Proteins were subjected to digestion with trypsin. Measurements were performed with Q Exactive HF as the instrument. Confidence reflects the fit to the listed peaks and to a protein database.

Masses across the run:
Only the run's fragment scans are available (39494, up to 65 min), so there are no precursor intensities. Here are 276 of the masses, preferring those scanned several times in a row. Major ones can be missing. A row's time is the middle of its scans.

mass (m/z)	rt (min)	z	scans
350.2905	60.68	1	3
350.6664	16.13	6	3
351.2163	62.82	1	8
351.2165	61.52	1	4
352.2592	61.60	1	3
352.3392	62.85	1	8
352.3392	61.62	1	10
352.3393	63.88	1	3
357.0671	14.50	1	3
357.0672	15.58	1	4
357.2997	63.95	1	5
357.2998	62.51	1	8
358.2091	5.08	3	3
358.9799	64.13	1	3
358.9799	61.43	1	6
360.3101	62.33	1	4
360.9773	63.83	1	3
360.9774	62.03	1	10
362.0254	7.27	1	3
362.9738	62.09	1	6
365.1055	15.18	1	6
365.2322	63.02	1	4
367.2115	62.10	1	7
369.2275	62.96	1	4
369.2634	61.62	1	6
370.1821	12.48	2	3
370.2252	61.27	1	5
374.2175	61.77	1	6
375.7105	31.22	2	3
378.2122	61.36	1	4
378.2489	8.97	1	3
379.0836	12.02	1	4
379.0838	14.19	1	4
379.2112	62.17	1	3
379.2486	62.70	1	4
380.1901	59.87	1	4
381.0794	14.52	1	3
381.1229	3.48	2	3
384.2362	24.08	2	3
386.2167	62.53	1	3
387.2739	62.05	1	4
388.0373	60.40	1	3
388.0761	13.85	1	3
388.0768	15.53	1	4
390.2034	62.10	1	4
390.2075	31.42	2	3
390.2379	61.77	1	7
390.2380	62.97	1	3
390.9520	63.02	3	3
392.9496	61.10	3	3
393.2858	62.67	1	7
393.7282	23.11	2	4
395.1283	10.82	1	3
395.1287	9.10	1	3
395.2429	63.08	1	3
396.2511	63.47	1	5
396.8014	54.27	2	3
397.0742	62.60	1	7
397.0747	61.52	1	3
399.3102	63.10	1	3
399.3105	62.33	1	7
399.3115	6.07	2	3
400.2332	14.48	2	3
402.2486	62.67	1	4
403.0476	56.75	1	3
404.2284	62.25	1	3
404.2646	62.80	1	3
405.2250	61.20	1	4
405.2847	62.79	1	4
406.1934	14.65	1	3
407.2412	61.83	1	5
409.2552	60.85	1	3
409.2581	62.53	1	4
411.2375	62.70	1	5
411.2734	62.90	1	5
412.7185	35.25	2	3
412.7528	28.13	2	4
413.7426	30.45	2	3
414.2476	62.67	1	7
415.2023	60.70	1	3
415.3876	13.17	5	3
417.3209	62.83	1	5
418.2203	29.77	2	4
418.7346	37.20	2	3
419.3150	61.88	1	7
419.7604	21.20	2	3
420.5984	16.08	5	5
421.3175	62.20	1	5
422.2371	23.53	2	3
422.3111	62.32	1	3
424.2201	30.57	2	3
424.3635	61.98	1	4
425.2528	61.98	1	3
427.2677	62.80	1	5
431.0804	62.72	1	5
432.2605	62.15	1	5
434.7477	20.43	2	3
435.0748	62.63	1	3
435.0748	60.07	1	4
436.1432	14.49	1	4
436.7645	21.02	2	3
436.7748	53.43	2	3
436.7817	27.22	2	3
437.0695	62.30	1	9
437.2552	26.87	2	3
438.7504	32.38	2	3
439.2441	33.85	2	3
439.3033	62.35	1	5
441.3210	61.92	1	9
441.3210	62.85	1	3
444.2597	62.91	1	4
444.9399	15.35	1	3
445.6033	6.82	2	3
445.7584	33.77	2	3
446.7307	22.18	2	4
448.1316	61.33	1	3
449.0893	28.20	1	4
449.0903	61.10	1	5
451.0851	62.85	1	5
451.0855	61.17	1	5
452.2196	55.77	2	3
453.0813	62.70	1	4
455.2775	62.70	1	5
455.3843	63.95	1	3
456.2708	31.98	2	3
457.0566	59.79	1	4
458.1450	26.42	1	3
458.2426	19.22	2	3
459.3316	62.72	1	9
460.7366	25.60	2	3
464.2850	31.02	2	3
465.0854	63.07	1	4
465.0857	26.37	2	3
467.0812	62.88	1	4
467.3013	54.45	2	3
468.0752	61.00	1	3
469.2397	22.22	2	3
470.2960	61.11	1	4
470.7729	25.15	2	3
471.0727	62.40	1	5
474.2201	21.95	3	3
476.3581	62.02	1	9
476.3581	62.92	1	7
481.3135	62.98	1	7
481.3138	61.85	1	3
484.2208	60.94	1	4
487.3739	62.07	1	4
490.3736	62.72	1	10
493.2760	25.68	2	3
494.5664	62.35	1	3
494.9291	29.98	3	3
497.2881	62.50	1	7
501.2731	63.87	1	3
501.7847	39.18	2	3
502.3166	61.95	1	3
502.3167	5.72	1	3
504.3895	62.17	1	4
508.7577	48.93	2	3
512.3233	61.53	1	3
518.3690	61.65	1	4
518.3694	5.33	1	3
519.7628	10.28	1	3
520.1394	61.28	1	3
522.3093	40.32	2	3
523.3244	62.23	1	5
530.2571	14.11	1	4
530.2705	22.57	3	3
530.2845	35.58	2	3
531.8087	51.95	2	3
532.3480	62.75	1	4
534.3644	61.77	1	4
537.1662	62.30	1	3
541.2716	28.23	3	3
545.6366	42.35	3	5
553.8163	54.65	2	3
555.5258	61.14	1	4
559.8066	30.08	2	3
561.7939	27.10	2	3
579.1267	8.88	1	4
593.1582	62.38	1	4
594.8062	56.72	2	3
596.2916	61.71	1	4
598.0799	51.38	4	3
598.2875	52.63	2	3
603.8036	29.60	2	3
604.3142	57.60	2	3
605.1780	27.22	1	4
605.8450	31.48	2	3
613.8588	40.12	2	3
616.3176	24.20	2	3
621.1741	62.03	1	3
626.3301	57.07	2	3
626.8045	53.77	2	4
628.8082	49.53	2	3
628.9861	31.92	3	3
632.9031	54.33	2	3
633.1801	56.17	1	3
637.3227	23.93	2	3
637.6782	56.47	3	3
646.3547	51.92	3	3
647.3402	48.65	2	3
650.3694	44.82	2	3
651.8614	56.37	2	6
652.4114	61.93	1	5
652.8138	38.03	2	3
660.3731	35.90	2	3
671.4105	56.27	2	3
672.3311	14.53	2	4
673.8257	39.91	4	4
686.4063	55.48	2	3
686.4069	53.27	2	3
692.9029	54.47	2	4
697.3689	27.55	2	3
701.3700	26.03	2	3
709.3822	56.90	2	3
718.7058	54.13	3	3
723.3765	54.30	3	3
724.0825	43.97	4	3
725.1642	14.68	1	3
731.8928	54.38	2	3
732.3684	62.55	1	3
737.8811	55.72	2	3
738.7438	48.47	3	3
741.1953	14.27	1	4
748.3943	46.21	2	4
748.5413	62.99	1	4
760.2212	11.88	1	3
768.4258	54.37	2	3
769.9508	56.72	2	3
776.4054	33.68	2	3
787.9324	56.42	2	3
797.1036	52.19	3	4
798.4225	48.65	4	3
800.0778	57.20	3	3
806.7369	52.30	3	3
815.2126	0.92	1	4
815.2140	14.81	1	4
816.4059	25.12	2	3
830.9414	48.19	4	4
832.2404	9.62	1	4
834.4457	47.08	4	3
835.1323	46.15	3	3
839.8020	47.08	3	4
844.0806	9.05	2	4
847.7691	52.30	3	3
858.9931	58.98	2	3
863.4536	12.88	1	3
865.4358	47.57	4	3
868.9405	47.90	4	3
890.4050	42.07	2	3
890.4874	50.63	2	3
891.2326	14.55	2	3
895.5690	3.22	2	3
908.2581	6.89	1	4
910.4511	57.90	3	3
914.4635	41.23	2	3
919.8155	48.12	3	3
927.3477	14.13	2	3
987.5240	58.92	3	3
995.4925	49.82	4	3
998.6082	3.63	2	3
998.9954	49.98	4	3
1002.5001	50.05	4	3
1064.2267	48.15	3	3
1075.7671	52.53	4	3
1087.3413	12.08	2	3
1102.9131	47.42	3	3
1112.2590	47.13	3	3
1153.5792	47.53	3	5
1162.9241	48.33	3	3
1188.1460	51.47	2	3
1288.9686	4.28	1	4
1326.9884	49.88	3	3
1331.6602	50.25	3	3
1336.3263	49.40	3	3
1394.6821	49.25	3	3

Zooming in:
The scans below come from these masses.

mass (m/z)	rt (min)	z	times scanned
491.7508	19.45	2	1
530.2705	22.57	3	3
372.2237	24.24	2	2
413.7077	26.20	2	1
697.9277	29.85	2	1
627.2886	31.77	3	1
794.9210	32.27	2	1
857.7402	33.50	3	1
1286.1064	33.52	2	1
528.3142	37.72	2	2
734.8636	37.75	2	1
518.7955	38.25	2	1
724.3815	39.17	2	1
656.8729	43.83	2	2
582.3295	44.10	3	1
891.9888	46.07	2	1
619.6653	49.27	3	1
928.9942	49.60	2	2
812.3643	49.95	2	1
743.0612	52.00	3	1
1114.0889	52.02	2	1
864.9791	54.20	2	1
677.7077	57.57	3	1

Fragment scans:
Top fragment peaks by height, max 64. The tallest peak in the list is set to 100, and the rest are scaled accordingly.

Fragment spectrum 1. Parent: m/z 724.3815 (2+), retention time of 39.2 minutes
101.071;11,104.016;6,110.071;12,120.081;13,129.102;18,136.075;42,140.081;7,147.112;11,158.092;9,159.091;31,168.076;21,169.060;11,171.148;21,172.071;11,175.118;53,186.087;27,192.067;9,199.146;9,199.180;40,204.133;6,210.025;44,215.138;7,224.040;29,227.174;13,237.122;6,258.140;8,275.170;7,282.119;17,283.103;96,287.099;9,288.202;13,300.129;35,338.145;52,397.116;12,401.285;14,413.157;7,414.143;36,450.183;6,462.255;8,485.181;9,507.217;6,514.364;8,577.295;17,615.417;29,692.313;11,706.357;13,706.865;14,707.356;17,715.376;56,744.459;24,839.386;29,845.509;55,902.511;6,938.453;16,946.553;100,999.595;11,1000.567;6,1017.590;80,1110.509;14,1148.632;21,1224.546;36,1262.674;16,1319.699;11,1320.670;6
Fragment ions: y1 (175.118); y2 (288.202); y3 (401.285); y5 (615.417); y6 (744.459); y7 (845.509); y8 (946.553); y9 (1017.590); y10 (1148.632); y11 (1262.674); y12 (1319.699); b2 (186.087); b3 (300.129); y9-NH3 (1000.567); b2-H2O (168.076); b2-NH3 (169.060); b3-H2O (282.119); b3-NH3 (283.103); b4-H2O (413.157); b4-NH3 (414.143); b5-NH3 (485.181); a1 (101.071); a2 (158.092); precursor-H2O 2+ (715.376); internal GN (172.071); internal LL-CO (199.180); internal TL (215.138); internal LL (227.174)
Ranking: {"QGNMATTETLLIR": "high"}

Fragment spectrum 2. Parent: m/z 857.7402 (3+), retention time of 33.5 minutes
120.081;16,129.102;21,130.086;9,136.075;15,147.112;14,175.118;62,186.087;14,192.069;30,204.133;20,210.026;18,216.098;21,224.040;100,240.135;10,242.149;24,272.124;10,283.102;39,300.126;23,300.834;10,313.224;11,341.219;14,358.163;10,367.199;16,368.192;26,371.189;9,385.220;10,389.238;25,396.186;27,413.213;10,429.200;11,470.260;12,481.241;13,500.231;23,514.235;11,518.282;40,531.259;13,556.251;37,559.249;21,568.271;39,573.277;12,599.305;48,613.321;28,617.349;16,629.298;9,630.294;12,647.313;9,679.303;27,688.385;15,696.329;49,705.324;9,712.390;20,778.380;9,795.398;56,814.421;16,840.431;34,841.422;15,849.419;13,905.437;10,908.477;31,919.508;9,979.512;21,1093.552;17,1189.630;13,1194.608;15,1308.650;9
Fragment ions: y1 (147.112); y2 (204.133); y3 (367.199); y4 (481.241); y5 (568.271); y6 (696.329); y7 (795.398); y8 (908.477); y9 (979.512); y10 (1093.552); y11 (1194.608); y12 (1308.650); b2 (186.087); b3 (300.126); b4 (413.213); b6 (647.313); y1-H2O (129.102); y1-NH3 (130.086); y6-NH3 (679.303); b3-NH3 (283.102); b4-NH3 (396.186); b5-NH3 (559.249); b6-H2O (629.298); a4 (385.220); internal LVQ (341.219); imm Y (136.075)
Ranking: {"QGNLYAGDTQNTNTNALVQSNYGK": "high"}

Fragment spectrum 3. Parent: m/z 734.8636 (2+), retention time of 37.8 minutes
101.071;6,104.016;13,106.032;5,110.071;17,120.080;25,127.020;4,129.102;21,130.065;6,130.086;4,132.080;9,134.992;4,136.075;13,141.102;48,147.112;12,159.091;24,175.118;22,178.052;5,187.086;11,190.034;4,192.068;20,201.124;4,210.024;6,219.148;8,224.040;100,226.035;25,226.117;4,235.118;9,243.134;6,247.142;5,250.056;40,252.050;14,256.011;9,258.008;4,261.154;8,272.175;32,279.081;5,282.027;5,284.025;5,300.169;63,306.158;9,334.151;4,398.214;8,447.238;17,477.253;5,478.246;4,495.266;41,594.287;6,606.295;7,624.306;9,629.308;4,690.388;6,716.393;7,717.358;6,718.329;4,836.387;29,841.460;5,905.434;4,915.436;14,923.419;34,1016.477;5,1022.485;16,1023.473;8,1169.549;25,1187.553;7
Fragment ions: y1 (147.112); y2 (261.154); y3 (398.214); y4 (495.266); y5 (624.306); y7 (836.387); y8 (923.419); y9 (1022.485); y10 (1169.549); b2 (300.169); b3 (447.238); y1-H2O (129.102); y1-NH3 (130.086); y4-H2O (477.253); y5-H2O (606.295); a2 (272.175); internal FV-CO (219.148); internal PH (235.118); internal FV (247.142); internal WF-CO (306.158); internal WF (334.151); imm H (110.071); imm F (120.080); imm W (159.091)
Ranking: {"IWFVSPDEPHNK": "high"}

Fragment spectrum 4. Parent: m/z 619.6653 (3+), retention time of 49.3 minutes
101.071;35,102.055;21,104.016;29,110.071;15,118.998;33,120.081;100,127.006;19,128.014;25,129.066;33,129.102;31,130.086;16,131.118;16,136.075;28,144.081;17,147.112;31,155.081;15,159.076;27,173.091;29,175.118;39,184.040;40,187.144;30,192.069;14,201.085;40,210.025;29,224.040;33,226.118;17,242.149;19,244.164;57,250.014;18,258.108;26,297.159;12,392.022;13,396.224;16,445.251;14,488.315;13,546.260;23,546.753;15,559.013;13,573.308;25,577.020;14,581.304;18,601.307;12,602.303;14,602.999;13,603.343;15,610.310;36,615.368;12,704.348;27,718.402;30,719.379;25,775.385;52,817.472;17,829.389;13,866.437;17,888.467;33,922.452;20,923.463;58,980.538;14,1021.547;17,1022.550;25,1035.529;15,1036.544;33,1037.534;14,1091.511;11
Fragment ions: y1 (175.118); y4 (445.251); y5 (573.308); y6 (704.348); y7 (775.385); y8 (888.467); y9 (1035.529); b2 (242.149); y11-NH3 2+ (602.303); internal PQAV (396.224); internal PQAVNA (581.304); imm Q (101.071); imm F (120.081)
Ranking: {"LQPQAVNAFLAMQQAAR": "high"}

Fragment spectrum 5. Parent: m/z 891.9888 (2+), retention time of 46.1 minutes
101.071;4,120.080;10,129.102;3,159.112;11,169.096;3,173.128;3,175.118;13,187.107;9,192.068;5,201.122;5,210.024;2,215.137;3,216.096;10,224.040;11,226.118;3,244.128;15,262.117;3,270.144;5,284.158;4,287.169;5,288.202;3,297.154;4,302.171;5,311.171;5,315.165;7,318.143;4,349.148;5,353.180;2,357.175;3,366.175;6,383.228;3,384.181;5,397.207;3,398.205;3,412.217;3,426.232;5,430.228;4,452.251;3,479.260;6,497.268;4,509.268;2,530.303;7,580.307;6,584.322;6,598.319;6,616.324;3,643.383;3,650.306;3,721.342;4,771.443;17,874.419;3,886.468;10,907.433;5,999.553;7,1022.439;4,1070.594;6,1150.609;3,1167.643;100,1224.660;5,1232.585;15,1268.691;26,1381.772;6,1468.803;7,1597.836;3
Fragment ions: y1 (175.118); y2 (288.202); y4 (530.303); y5 (643.383); y6 (771.443); y7 (886.468); y8 (999.553); y9 (1070.594); y10 (1167.643); y10 2+ (584.322); y11 (1268.691); y12 (1381.772); y13 (1468.803); b2 (187.107); b3 (244.128); b4 (315.165); b7 (616.324); y10-NH3 (1150.609); b2-H2O (169.096); b3-H2O (226.118); b4-H2O (297.154); b5-H2O (384.181); b6-H2O (497.268); b7-H2O (598.319); a2 (159.112); a4 (287.169); internal SL-CO (173.128); internal SL (201.122); internal LT (215.137); internal GAS (216.096); internal TPA (270.144); internal SLT-H2O (284.158); internal SLT (302.171); internal LDQ (357.175); internal LTPA (383.228); internal PALD (397.207); imm Q (101.071)
Ranking: {"SVGASLTPALDQINQIR": "high"}

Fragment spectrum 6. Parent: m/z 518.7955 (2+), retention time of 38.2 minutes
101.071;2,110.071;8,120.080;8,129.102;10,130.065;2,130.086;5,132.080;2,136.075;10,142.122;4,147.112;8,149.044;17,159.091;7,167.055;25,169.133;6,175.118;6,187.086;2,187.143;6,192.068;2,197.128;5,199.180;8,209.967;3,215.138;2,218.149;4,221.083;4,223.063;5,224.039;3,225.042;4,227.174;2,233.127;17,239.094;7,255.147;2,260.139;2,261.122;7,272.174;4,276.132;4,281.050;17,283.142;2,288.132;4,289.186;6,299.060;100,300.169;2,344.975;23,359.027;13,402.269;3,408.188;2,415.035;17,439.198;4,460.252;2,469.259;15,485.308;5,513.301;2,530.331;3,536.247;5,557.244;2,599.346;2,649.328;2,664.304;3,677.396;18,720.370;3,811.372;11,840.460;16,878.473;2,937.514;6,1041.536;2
Fragment ions: y1 (147.112); y2 (218.149); y3 (289.186); y4 (402.269); y5 (530.331); y6 (677.396); y7 (840.460); y8 (937.514); y8 2+ (469.259); b2 (197.128); y1-H2O (129.102); y1-NH3 (130.086); y5-NH3 (513.301); a2 (169.133); internal PYF (408.188); internal YFQ (439.198); internal FQIA (460.252); internal PYFQ (536.247); internal PYFQI (649.328); internal PYFQIA (720.370); imm Q (101.071); imm F (120.080); imm Y (136.075)
Ranking: {"VPYFQIAAK": "high"}

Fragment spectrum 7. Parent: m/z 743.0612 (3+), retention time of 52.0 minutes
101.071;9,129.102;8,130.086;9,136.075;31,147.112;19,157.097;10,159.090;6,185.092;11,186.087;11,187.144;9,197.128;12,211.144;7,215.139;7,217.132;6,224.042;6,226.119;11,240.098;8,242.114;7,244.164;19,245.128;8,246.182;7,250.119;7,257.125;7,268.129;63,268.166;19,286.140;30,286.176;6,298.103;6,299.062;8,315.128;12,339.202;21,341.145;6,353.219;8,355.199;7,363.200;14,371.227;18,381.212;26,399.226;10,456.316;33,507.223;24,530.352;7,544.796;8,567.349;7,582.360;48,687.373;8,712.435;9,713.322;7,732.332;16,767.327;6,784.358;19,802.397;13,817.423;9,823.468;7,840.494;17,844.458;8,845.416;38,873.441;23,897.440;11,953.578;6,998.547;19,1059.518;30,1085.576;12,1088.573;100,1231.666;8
Fragment ions: y1 (147.112); y2 (246.182); y4 (456.316); y6 (712.435); y7 (840.494); y8 (953.578); y10 (1231.666); b7 (713.322); b8 (784.358); b9 (897.440); y1-H2O (129.102); y1-NH3 (130.086); y5-NH3 (567.349); y7-NH3 (823.468); b8-NH3 (767.327); internal NAE (315.128); internal QPL (339.202); internal AIVD (399.226); imm Q (101.071); imm Y (136.075)
Ranking: {"AAQQNAEAIVDYLQQQPLVK": "high"}

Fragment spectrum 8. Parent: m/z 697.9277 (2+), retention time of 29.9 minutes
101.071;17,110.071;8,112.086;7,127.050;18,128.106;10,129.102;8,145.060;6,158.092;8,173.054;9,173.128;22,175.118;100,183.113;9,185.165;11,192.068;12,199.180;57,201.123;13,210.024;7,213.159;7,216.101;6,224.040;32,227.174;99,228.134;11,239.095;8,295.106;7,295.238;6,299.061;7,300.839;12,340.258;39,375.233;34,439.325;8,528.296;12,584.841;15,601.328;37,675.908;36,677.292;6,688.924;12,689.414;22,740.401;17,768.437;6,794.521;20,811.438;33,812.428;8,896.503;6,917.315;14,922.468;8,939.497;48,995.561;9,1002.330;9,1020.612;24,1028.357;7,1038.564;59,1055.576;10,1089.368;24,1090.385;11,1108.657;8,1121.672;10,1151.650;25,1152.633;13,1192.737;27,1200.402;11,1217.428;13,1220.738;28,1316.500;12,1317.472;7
Fragment ions: y1 (175.118); y3 (375.233); y5 (601.328); y9 2+ (528.296); y10 2+ (584.841); b2 (227.174); b3 (340.258); b4 (439.325); b7 (794.521); b9 (1020.612); b10 (1121.672); b11 (1220.738); y1-NH3 (158.092); y6-NH3 (740.401); y7-NH3 (811.438); y8-NH3 (939.497); y9-NH3 (1038.564); y10-NH3 (1151.650); a2 (199.180); a11 (1192.737); precursor-H2O 2+ (688.924); precursor-NH3 2+ (689.414); internal TV-CO (173.128); internal TV-H2O (183.113); internal IV-CO (185.165); internal TV (201.123); internal IV (213.159); internal VQ (228.134); imm Q (101.071); imm R-NH3 (112.086)
Ranking: {"LLIVQARPETVR": "high"}

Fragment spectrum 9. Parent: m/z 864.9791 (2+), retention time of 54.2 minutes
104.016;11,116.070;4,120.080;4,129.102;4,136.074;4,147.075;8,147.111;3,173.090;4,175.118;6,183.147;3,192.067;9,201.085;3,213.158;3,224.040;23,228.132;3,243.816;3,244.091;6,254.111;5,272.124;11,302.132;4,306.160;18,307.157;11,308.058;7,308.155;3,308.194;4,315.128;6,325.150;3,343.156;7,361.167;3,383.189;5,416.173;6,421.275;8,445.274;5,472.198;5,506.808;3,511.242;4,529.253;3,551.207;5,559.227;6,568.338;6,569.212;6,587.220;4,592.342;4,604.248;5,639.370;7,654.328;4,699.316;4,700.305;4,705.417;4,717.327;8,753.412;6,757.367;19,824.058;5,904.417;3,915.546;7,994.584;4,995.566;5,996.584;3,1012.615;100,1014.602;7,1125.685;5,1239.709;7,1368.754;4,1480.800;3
Fragment ions: y1 (147.111); y4 (445.274); y5 (592.342); y6 (705.417); y8 (915.546); y9 (1012.615); y9 2+ (506.808); y10 (1125.685); y11 (1239.709); y12 (1368.754); b4 (361.167); b6 (604.248); b7 (717.327); y1-H2O (129.102); y9-NH3 (995.566); b3-H2O (272.124); b4-H2O (343.156); b5-H2O (472.198); b6-NH3 (587.220); b7-H2O (699.316); b7-NH3 (700.305); internal TAE (302.132); internal IPP (308.194); internal AEN (315.128); internal TAEN (416.173); internal IPPL (421.275); internal PPLLF (568.338); imm F (120.080)
Ranking: {"STTAENIPPLLFANLK": "fairly high"}

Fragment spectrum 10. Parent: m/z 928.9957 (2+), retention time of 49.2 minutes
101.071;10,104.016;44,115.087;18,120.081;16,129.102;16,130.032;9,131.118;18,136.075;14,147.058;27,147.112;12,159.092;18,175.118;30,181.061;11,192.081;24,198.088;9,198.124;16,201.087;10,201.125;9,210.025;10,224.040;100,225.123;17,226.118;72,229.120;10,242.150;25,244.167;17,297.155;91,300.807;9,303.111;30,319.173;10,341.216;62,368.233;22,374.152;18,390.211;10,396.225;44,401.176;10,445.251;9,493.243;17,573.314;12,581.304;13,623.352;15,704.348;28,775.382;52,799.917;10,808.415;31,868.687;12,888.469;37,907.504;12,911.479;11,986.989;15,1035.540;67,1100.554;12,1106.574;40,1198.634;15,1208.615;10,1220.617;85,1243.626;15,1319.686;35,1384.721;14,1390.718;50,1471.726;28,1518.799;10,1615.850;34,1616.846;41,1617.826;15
Same neutral mass as scan 4, in a different charge state and at about the same time. Shared peaks include that scan's b2, y1, y4, y5, y6, y7, y8 and y9.
Fragment ions: y1 (175.118); y4 (445.251); y5 (573.314); y6 (704.348); y7 (775.382); y8 (888.469); y9 (1035.540); y10 (1106.574); y11 (1220.617); y12 (1319.686); y13 (1390.718); y14 (1518.799); y15 (1615.850); y15 2+ (808.415); b2 (242.150); y15-NH3 2+ (799.917); b2-NH3 (225.123); internal PQA (297.155); internal PQAV (396.225); internal PQAVNA (581.304); imm Q (101.071); imm F (120.081); y15 13C (1616.846)
Ranking: {"LQPQAVNAFLAMQQAAR": "high"}

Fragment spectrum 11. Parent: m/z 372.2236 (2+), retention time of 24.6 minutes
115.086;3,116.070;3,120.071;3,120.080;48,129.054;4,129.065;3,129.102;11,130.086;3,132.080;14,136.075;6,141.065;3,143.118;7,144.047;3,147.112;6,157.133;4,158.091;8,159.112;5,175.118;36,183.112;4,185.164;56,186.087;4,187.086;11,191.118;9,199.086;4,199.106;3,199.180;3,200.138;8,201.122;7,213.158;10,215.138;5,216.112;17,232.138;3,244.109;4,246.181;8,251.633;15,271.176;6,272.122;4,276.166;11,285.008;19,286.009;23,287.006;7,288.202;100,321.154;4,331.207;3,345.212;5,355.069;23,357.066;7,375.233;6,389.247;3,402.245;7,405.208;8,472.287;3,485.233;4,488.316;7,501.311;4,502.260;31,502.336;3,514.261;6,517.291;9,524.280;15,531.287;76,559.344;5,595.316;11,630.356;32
Fragment ions: y1 (175.118); y2 (288.202); y5 (531.287); y6 (630.356); b2 (213.158); y1-NH3 (158.091); y2-NH3 (271.176); y5-NH3 (514.261); a2 (185.164); internal GA (129.065)
Ranking: {"IVGADLR": "low"}

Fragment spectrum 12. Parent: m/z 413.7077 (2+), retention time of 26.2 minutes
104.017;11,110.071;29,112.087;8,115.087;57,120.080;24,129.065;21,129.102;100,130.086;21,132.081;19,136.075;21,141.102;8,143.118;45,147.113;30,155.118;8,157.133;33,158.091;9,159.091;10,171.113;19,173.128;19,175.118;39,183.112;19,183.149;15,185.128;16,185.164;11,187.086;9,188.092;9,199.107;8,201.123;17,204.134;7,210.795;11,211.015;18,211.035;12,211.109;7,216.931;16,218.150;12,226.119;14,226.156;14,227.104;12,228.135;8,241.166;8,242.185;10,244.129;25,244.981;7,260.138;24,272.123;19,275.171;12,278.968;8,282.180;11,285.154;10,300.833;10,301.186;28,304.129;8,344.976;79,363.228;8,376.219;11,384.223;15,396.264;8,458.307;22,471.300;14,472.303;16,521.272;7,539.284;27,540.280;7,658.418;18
Fragment ions: no ion series assigned
Ranking: no confident match

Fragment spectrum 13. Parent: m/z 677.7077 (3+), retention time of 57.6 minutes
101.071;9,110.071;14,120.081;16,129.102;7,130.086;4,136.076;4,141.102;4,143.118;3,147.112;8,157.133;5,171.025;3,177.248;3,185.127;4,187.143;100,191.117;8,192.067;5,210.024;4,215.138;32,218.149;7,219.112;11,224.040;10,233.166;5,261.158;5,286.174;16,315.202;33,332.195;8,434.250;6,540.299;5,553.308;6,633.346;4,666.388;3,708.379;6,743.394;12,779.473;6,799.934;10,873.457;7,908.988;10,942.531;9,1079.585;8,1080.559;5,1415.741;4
Fragment ions: y1 (147.112); y2 (218.149); y3 (315.202); y5 (553.308); y6 (666.388); y7 (779.473); y8 (942.531); y9 (1079.585); y9 2+ (540.299); y13 2+ (743.394); y14 2+ (799.934); y15 2+ (873.457); y16 2+ (908.988); b2 (215.138); b3 (286.174); y1-H2O (129.102); y1-NH3 (130.086); y4-H2O (434.250); a2 (187.143); internal LA-CO (157.133); internal LA (185.127); internal AF-CO (191.117); internal AF (219.112); internal FL (261.158); internal LAF (332.195); imm H (110.071); imm F (120.081); imm Y (136.076)
Ranking: {"TLAFLASTFHYLLTHPAK": "high"}

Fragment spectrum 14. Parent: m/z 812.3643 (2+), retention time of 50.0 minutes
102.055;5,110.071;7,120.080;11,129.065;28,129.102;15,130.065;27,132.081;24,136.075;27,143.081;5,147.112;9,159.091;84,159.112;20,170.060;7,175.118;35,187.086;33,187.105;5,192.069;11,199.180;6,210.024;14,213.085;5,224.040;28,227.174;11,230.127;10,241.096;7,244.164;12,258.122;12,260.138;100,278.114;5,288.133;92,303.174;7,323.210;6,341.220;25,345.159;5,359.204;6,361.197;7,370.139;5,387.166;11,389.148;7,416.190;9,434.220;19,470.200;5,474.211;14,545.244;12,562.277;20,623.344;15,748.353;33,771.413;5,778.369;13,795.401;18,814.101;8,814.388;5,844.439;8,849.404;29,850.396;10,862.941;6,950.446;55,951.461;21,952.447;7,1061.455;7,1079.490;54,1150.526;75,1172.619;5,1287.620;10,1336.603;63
Fragment ions: y1 (175.118); y2 (303.174); y3 (434.220); y4 (562.277); y5 (748.353); y6 (849.404); y7 (950.446); y8 (1079.490); y9 (1150.526); y10 (1336.603); b2 (288.133); b3 (474.211); b4 (545.244); a2 (260.138); internal WA-CO (230.127); internal WA (258.122); internal WAE (387.166); internal TWQ (416.190); imm E (102.055); imm W (159.091)
Ranking: {"TWWAETTWQMQR": "fairly high"}

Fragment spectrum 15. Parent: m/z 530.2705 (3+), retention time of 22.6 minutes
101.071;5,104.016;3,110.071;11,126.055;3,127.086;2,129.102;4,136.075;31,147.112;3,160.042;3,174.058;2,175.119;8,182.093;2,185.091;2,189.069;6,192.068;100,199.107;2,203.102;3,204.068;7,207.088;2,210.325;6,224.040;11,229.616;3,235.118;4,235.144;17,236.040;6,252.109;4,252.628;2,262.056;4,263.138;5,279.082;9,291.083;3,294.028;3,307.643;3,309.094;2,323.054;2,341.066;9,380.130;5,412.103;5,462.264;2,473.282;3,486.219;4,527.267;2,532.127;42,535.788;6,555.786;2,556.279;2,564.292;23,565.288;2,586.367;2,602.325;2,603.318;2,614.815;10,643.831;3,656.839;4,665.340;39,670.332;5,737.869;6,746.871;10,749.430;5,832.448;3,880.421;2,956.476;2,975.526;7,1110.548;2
Fragment ions: y1 (175.119); y4 (473.282); y5 (586.367); y6 (749.430); y8 (975.526); b2 (252.109); b4 (486.219); b5 2+ (307.643); imm Q (101.071); imm H (110.071); imm Y (136.075)
Ranking: {"HNPHQPEYLQAVR": "high"}

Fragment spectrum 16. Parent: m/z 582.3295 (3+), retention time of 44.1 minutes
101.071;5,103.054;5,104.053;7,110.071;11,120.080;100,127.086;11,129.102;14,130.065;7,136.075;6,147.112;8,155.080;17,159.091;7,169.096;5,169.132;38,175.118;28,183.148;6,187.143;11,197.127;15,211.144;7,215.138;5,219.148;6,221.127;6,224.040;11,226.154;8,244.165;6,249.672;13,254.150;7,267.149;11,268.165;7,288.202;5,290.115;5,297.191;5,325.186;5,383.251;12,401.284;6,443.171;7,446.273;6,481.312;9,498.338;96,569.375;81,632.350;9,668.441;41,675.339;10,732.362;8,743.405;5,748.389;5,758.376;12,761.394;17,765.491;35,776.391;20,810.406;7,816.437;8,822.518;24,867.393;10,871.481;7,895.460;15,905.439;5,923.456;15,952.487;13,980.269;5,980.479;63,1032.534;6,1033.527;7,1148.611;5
Fragment ions: y1 (175.118); y2 (288.202); y3 (401.284); y4 (498.338); y4 2+ (249.672); y5 (569.375); y6 (668.441); y7 (765.491); y7 2+ (383.251); y8 (822.518); y14 2+ (816.437); b5 (675.339); b6 (776.391); b7 (923.456); b8 (980.479); y4-NH3 (481.312); b6-H2O (758.376); b7-H2O (905.439); a7 (895.460); a8 (952.487); internal GP-CO (127.086); internal GP (155.080); internal AP (169.096); internal PV-CO (169.132); internal PL-CO (183.148); internal PV (197.127); internal PL (211.144); internal GPV (254.150); internal PVA (268.165); internal GPVA (325.186); imm F (120.080)
Ranking: {"IFREETFGPVAPLIR": "high"}

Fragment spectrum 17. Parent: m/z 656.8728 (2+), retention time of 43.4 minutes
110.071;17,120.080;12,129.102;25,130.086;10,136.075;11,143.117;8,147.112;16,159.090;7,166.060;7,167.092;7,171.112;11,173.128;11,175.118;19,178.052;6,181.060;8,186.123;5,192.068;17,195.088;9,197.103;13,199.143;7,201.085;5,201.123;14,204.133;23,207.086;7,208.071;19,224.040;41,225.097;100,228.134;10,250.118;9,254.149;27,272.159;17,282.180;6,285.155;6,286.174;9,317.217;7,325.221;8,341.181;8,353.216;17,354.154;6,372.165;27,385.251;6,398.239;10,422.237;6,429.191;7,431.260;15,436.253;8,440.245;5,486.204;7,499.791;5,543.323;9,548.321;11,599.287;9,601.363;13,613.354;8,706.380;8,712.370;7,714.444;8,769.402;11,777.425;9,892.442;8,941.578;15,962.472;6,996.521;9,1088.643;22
Fragment ions: y1 (147.112); y2 (204.133); y3 (317.217); y4 (431.260); y6 (601.363); y7 (714.444); y10 (941.578); y11 (1088.643); y12 2+ (613.354); b2 (225.097); b3 (372.165); b4 (429.191); b5 (486.204); b6 (599.287); b7 (712.370); b8 (769.402); b10 (996.521); y1-H2O (129.102); y1-NH3 (130.086); y2-H2O (186.123); b2-H2O (207.086); b3-H2O (354.154); a2 (197.103); internal GI-CO (143.117); internal GI (171.112); internal IN (228.134); internal GIN (285.155); internal LGIN (398.239); imm H (110.071); imm F (120.080)
Ranking: {"SHFGGILGINIGK": "high"}

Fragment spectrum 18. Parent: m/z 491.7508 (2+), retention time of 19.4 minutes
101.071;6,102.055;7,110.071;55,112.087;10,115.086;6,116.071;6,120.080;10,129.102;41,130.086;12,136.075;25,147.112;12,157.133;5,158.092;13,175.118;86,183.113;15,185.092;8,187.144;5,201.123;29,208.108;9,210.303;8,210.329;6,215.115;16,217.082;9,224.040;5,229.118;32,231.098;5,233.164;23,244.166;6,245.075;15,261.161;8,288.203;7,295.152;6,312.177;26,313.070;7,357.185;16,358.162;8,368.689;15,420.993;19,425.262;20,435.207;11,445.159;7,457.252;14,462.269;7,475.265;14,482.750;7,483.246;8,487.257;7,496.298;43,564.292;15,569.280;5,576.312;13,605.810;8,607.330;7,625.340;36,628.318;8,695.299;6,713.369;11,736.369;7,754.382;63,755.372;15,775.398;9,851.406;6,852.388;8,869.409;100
Fragment ions: y1 (175.118); y2 (312.177); y3 (425.262); y4 (496.298); y5 (625.340); y6 (754.382); y7 (869.409); y7 2+ (435.207); b2 (229.118); b3 (358.162); y1-NH3 (158.092); y2-NH3 (295.152); y5-H2O (607.330); y6-H2O (736.369); y6-H2O 2+ (368.689); y7-H2O (851.406); y7-NH3 (852.388); a2 (201.123); precursor-H2O 2+ (482.750); internal DE-CO (217.082); internal DE (245.075); internal DEEA (445.159); imm E (102.055); imm H (110.071); imm R-NH3 (112.087)
Ranking: {"IDEEALHR": "medium", "IDEEAIHR": "very low"}

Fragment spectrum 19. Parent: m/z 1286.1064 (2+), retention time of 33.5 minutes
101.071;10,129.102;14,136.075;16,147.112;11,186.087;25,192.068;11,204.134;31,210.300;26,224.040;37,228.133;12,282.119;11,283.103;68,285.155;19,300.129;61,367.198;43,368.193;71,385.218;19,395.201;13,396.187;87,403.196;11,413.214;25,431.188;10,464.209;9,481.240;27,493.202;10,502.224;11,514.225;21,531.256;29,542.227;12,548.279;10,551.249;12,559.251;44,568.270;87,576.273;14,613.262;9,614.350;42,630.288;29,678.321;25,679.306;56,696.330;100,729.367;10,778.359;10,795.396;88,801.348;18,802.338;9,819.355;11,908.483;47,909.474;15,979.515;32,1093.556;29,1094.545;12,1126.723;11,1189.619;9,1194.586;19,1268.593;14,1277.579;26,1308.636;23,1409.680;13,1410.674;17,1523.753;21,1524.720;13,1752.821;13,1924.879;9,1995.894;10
Same neutral mass as scan 2, at another charge and at about the same time. Shared peaks include scan 2's y4, y5, y6, y7, y8, y9, y10 and y12.
Fragment ions: y1 (147.112); y2 (204.134); y3 (367.198); y4 (481.240); y5 (568.270); y6 (696.330); y7 (795.396); y8 (908.483); y9 (979.515); y10 (1093.556); y12 (1308.636); y13 (1409.680); y14 (1523.753); y16 (1752.821); y18 (1924.879); b2 (186.087); b3 (300.129); b4 (413.214); b5 (576.273); b8 (819.355); y1-H2O (129.102); y4-NH3 (464.209); y5-NH3 (551.249); y6-H2O (678.321); y6-NH3 (679.306); y7-NH3 (778.359); b3-H2O (282.119); b3-NH3 (283.103); b4-H2O (395.201); b4-NH3 (396.187); b5-NH3 (559.251); b6-NH3 (630.288); b8-H2O (801.348); b8-NH3 (802.338); a1 (101.071); a4 (385.218); a5 (548.279); precursor-NH3 2+ (1277.579); internal NL (228.133); internal GNL (285.155); internal NTNT (431.188); internal QSNY (493.202); imm Y (136.075); y13 13C (1410.674)
Ranking: {"QGNLYAGDTQNTNTNALVQSNYGK": "high"}

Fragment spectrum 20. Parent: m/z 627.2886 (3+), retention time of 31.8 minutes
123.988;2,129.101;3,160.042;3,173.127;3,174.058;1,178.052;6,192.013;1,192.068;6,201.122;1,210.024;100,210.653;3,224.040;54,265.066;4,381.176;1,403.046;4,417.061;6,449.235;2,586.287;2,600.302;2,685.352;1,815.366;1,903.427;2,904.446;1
Fragment ions: y5 (449.235); y6 (586.287); y7 (685.352); y9 (903.427); y1-H2O (129.101)
Ranking: {"QSVTVEDSMSMVHASSGK": "low"}

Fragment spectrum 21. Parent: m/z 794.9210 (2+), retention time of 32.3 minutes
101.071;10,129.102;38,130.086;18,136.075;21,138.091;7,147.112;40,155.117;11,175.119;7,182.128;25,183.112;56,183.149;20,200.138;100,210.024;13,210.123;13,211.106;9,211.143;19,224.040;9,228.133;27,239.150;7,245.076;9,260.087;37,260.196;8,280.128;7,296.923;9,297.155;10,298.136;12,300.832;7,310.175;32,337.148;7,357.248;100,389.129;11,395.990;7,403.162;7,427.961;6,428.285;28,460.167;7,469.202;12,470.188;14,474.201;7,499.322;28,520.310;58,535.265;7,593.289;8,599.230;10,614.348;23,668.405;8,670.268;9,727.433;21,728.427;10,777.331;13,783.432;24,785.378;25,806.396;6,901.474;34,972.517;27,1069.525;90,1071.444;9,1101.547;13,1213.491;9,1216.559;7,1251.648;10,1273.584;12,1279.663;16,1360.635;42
Fragment ions: y1 (147.112); y2 (310.175); y4 (520.310); y7 (806.396); b6 (668.405); b7 (783.432); b10 (1069.525); b10 2+ (535.265); b12 (1279.663); y1-H2O (129.102); y1-NH3 (130.086); b2-NH3 (239.150); imm Y (136.075)
Ranking: {"VRIEAVDGNDPLYK": "fairly high"}

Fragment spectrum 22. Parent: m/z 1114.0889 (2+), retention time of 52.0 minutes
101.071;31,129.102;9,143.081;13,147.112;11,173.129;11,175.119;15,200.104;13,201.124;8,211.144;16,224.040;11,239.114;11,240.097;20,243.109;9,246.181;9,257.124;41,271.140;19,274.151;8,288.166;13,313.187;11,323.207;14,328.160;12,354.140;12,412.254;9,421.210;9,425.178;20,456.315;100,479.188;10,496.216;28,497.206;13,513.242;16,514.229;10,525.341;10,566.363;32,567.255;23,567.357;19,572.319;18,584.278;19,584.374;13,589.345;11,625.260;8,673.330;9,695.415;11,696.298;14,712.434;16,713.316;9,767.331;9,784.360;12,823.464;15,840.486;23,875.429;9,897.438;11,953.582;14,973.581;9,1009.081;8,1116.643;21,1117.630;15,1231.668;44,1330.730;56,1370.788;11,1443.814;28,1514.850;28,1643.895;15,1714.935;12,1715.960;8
The same neutral mass as scan 7, in a different charge state and at about the same time. Shared peaks include scan 7's b9, y1, y2, y4, y6, y7, y8 and y10.
Fragment ions: y1 (147.112); y2 (246.181); y4 (456.315); y5 (584.374); y6 (712.434); y7 (840.486); y8 (953.582); y9 (1116.643); y10 (1231.668); y11 (1330.730); y12 (1443.814); y13 (1514.850); y14 (1643.895); y15 (1714.935); b2 (143.081); b3 (271.140); b5 (513.242); b6 (584.278); b7 (713.316); b8 (784.360); b9 (897.438); y1-H2O (129.102); y5-NH3 (567.357); y6-NH3 (695.415); y7-NH3 (823.464); b5-NH3 (496.216); b6-NH3 (567.255); b7-NH3 (696.298); b8-NH3 (767.331); internal AQ (200.104); internal PL (211.144); internal QN (243.109); internal QQ (257.124); internal AQQ (328.160); imm Q (101.071)
Ranking: {"AAQQNAEAIVDYLQQQPLVK": "high"}

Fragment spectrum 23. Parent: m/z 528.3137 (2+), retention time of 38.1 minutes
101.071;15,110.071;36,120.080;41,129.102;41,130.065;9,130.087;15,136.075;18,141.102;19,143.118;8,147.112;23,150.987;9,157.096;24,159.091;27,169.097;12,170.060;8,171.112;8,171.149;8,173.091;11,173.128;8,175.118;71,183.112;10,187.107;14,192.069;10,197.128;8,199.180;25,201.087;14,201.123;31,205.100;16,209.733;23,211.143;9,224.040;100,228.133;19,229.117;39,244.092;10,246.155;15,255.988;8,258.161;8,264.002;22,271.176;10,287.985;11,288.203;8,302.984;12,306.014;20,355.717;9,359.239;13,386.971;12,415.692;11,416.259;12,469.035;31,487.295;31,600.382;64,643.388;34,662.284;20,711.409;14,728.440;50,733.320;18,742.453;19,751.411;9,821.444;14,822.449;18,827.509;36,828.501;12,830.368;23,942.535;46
Fragment ions: y1 (175.118); y2 (288.203); y3 (359.239); y4 (487.295); y5 (600.382); y6 (728.440); y7 (827.509); y8 (942.535); b2 (229.117); y2-NH3 (271.176); y6-NH3 (711.409); a2 (201.123); imm Q (101.071)
Ranking: {"IDVQLQALR": "high"}

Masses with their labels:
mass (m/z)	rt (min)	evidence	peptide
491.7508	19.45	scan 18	IDEEALHR (I or L uncertain)
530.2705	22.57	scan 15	HNPHQPEYLQAVR
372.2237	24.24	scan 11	IVGADLR (uncertain)
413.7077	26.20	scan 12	unknown
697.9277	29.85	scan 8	LLIVQARPETVR
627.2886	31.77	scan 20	QSVTVEDSMSMVHASSGK (uncertain)
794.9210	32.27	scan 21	VRIEAVDGNDPLYK
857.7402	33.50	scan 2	QGNLYAGDTQNTNTNALVQSNYGK
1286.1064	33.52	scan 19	QGNLYAGDTQNTNTNALVQSNYGK
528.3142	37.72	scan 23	IDVQLQALR
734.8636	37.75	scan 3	IWFVSPDEPHNK
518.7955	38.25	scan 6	VPYFQIAAK
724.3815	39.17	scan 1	QGNMATTETLLIR
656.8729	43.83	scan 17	SHFGGILGINIGK
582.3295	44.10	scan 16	IFREETFGPVAPLIR
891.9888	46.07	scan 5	SVGASLTPALDQINQIR
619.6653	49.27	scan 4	LQPQAVNAFLAMQQAAR
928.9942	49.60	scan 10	LQPQAVNAFLAMQQAAR
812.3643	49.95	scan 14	TWWAETTWQMQR
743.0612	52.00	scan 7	AAQQNAEAIVDYLQQQPLVK
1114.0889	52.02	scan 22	AAQQNAEAIVDYLQQQPLVK
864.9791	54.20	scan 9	STTAENIPPLLFANLK
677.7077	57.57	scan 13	TLAFLASTFHYLLTHPAK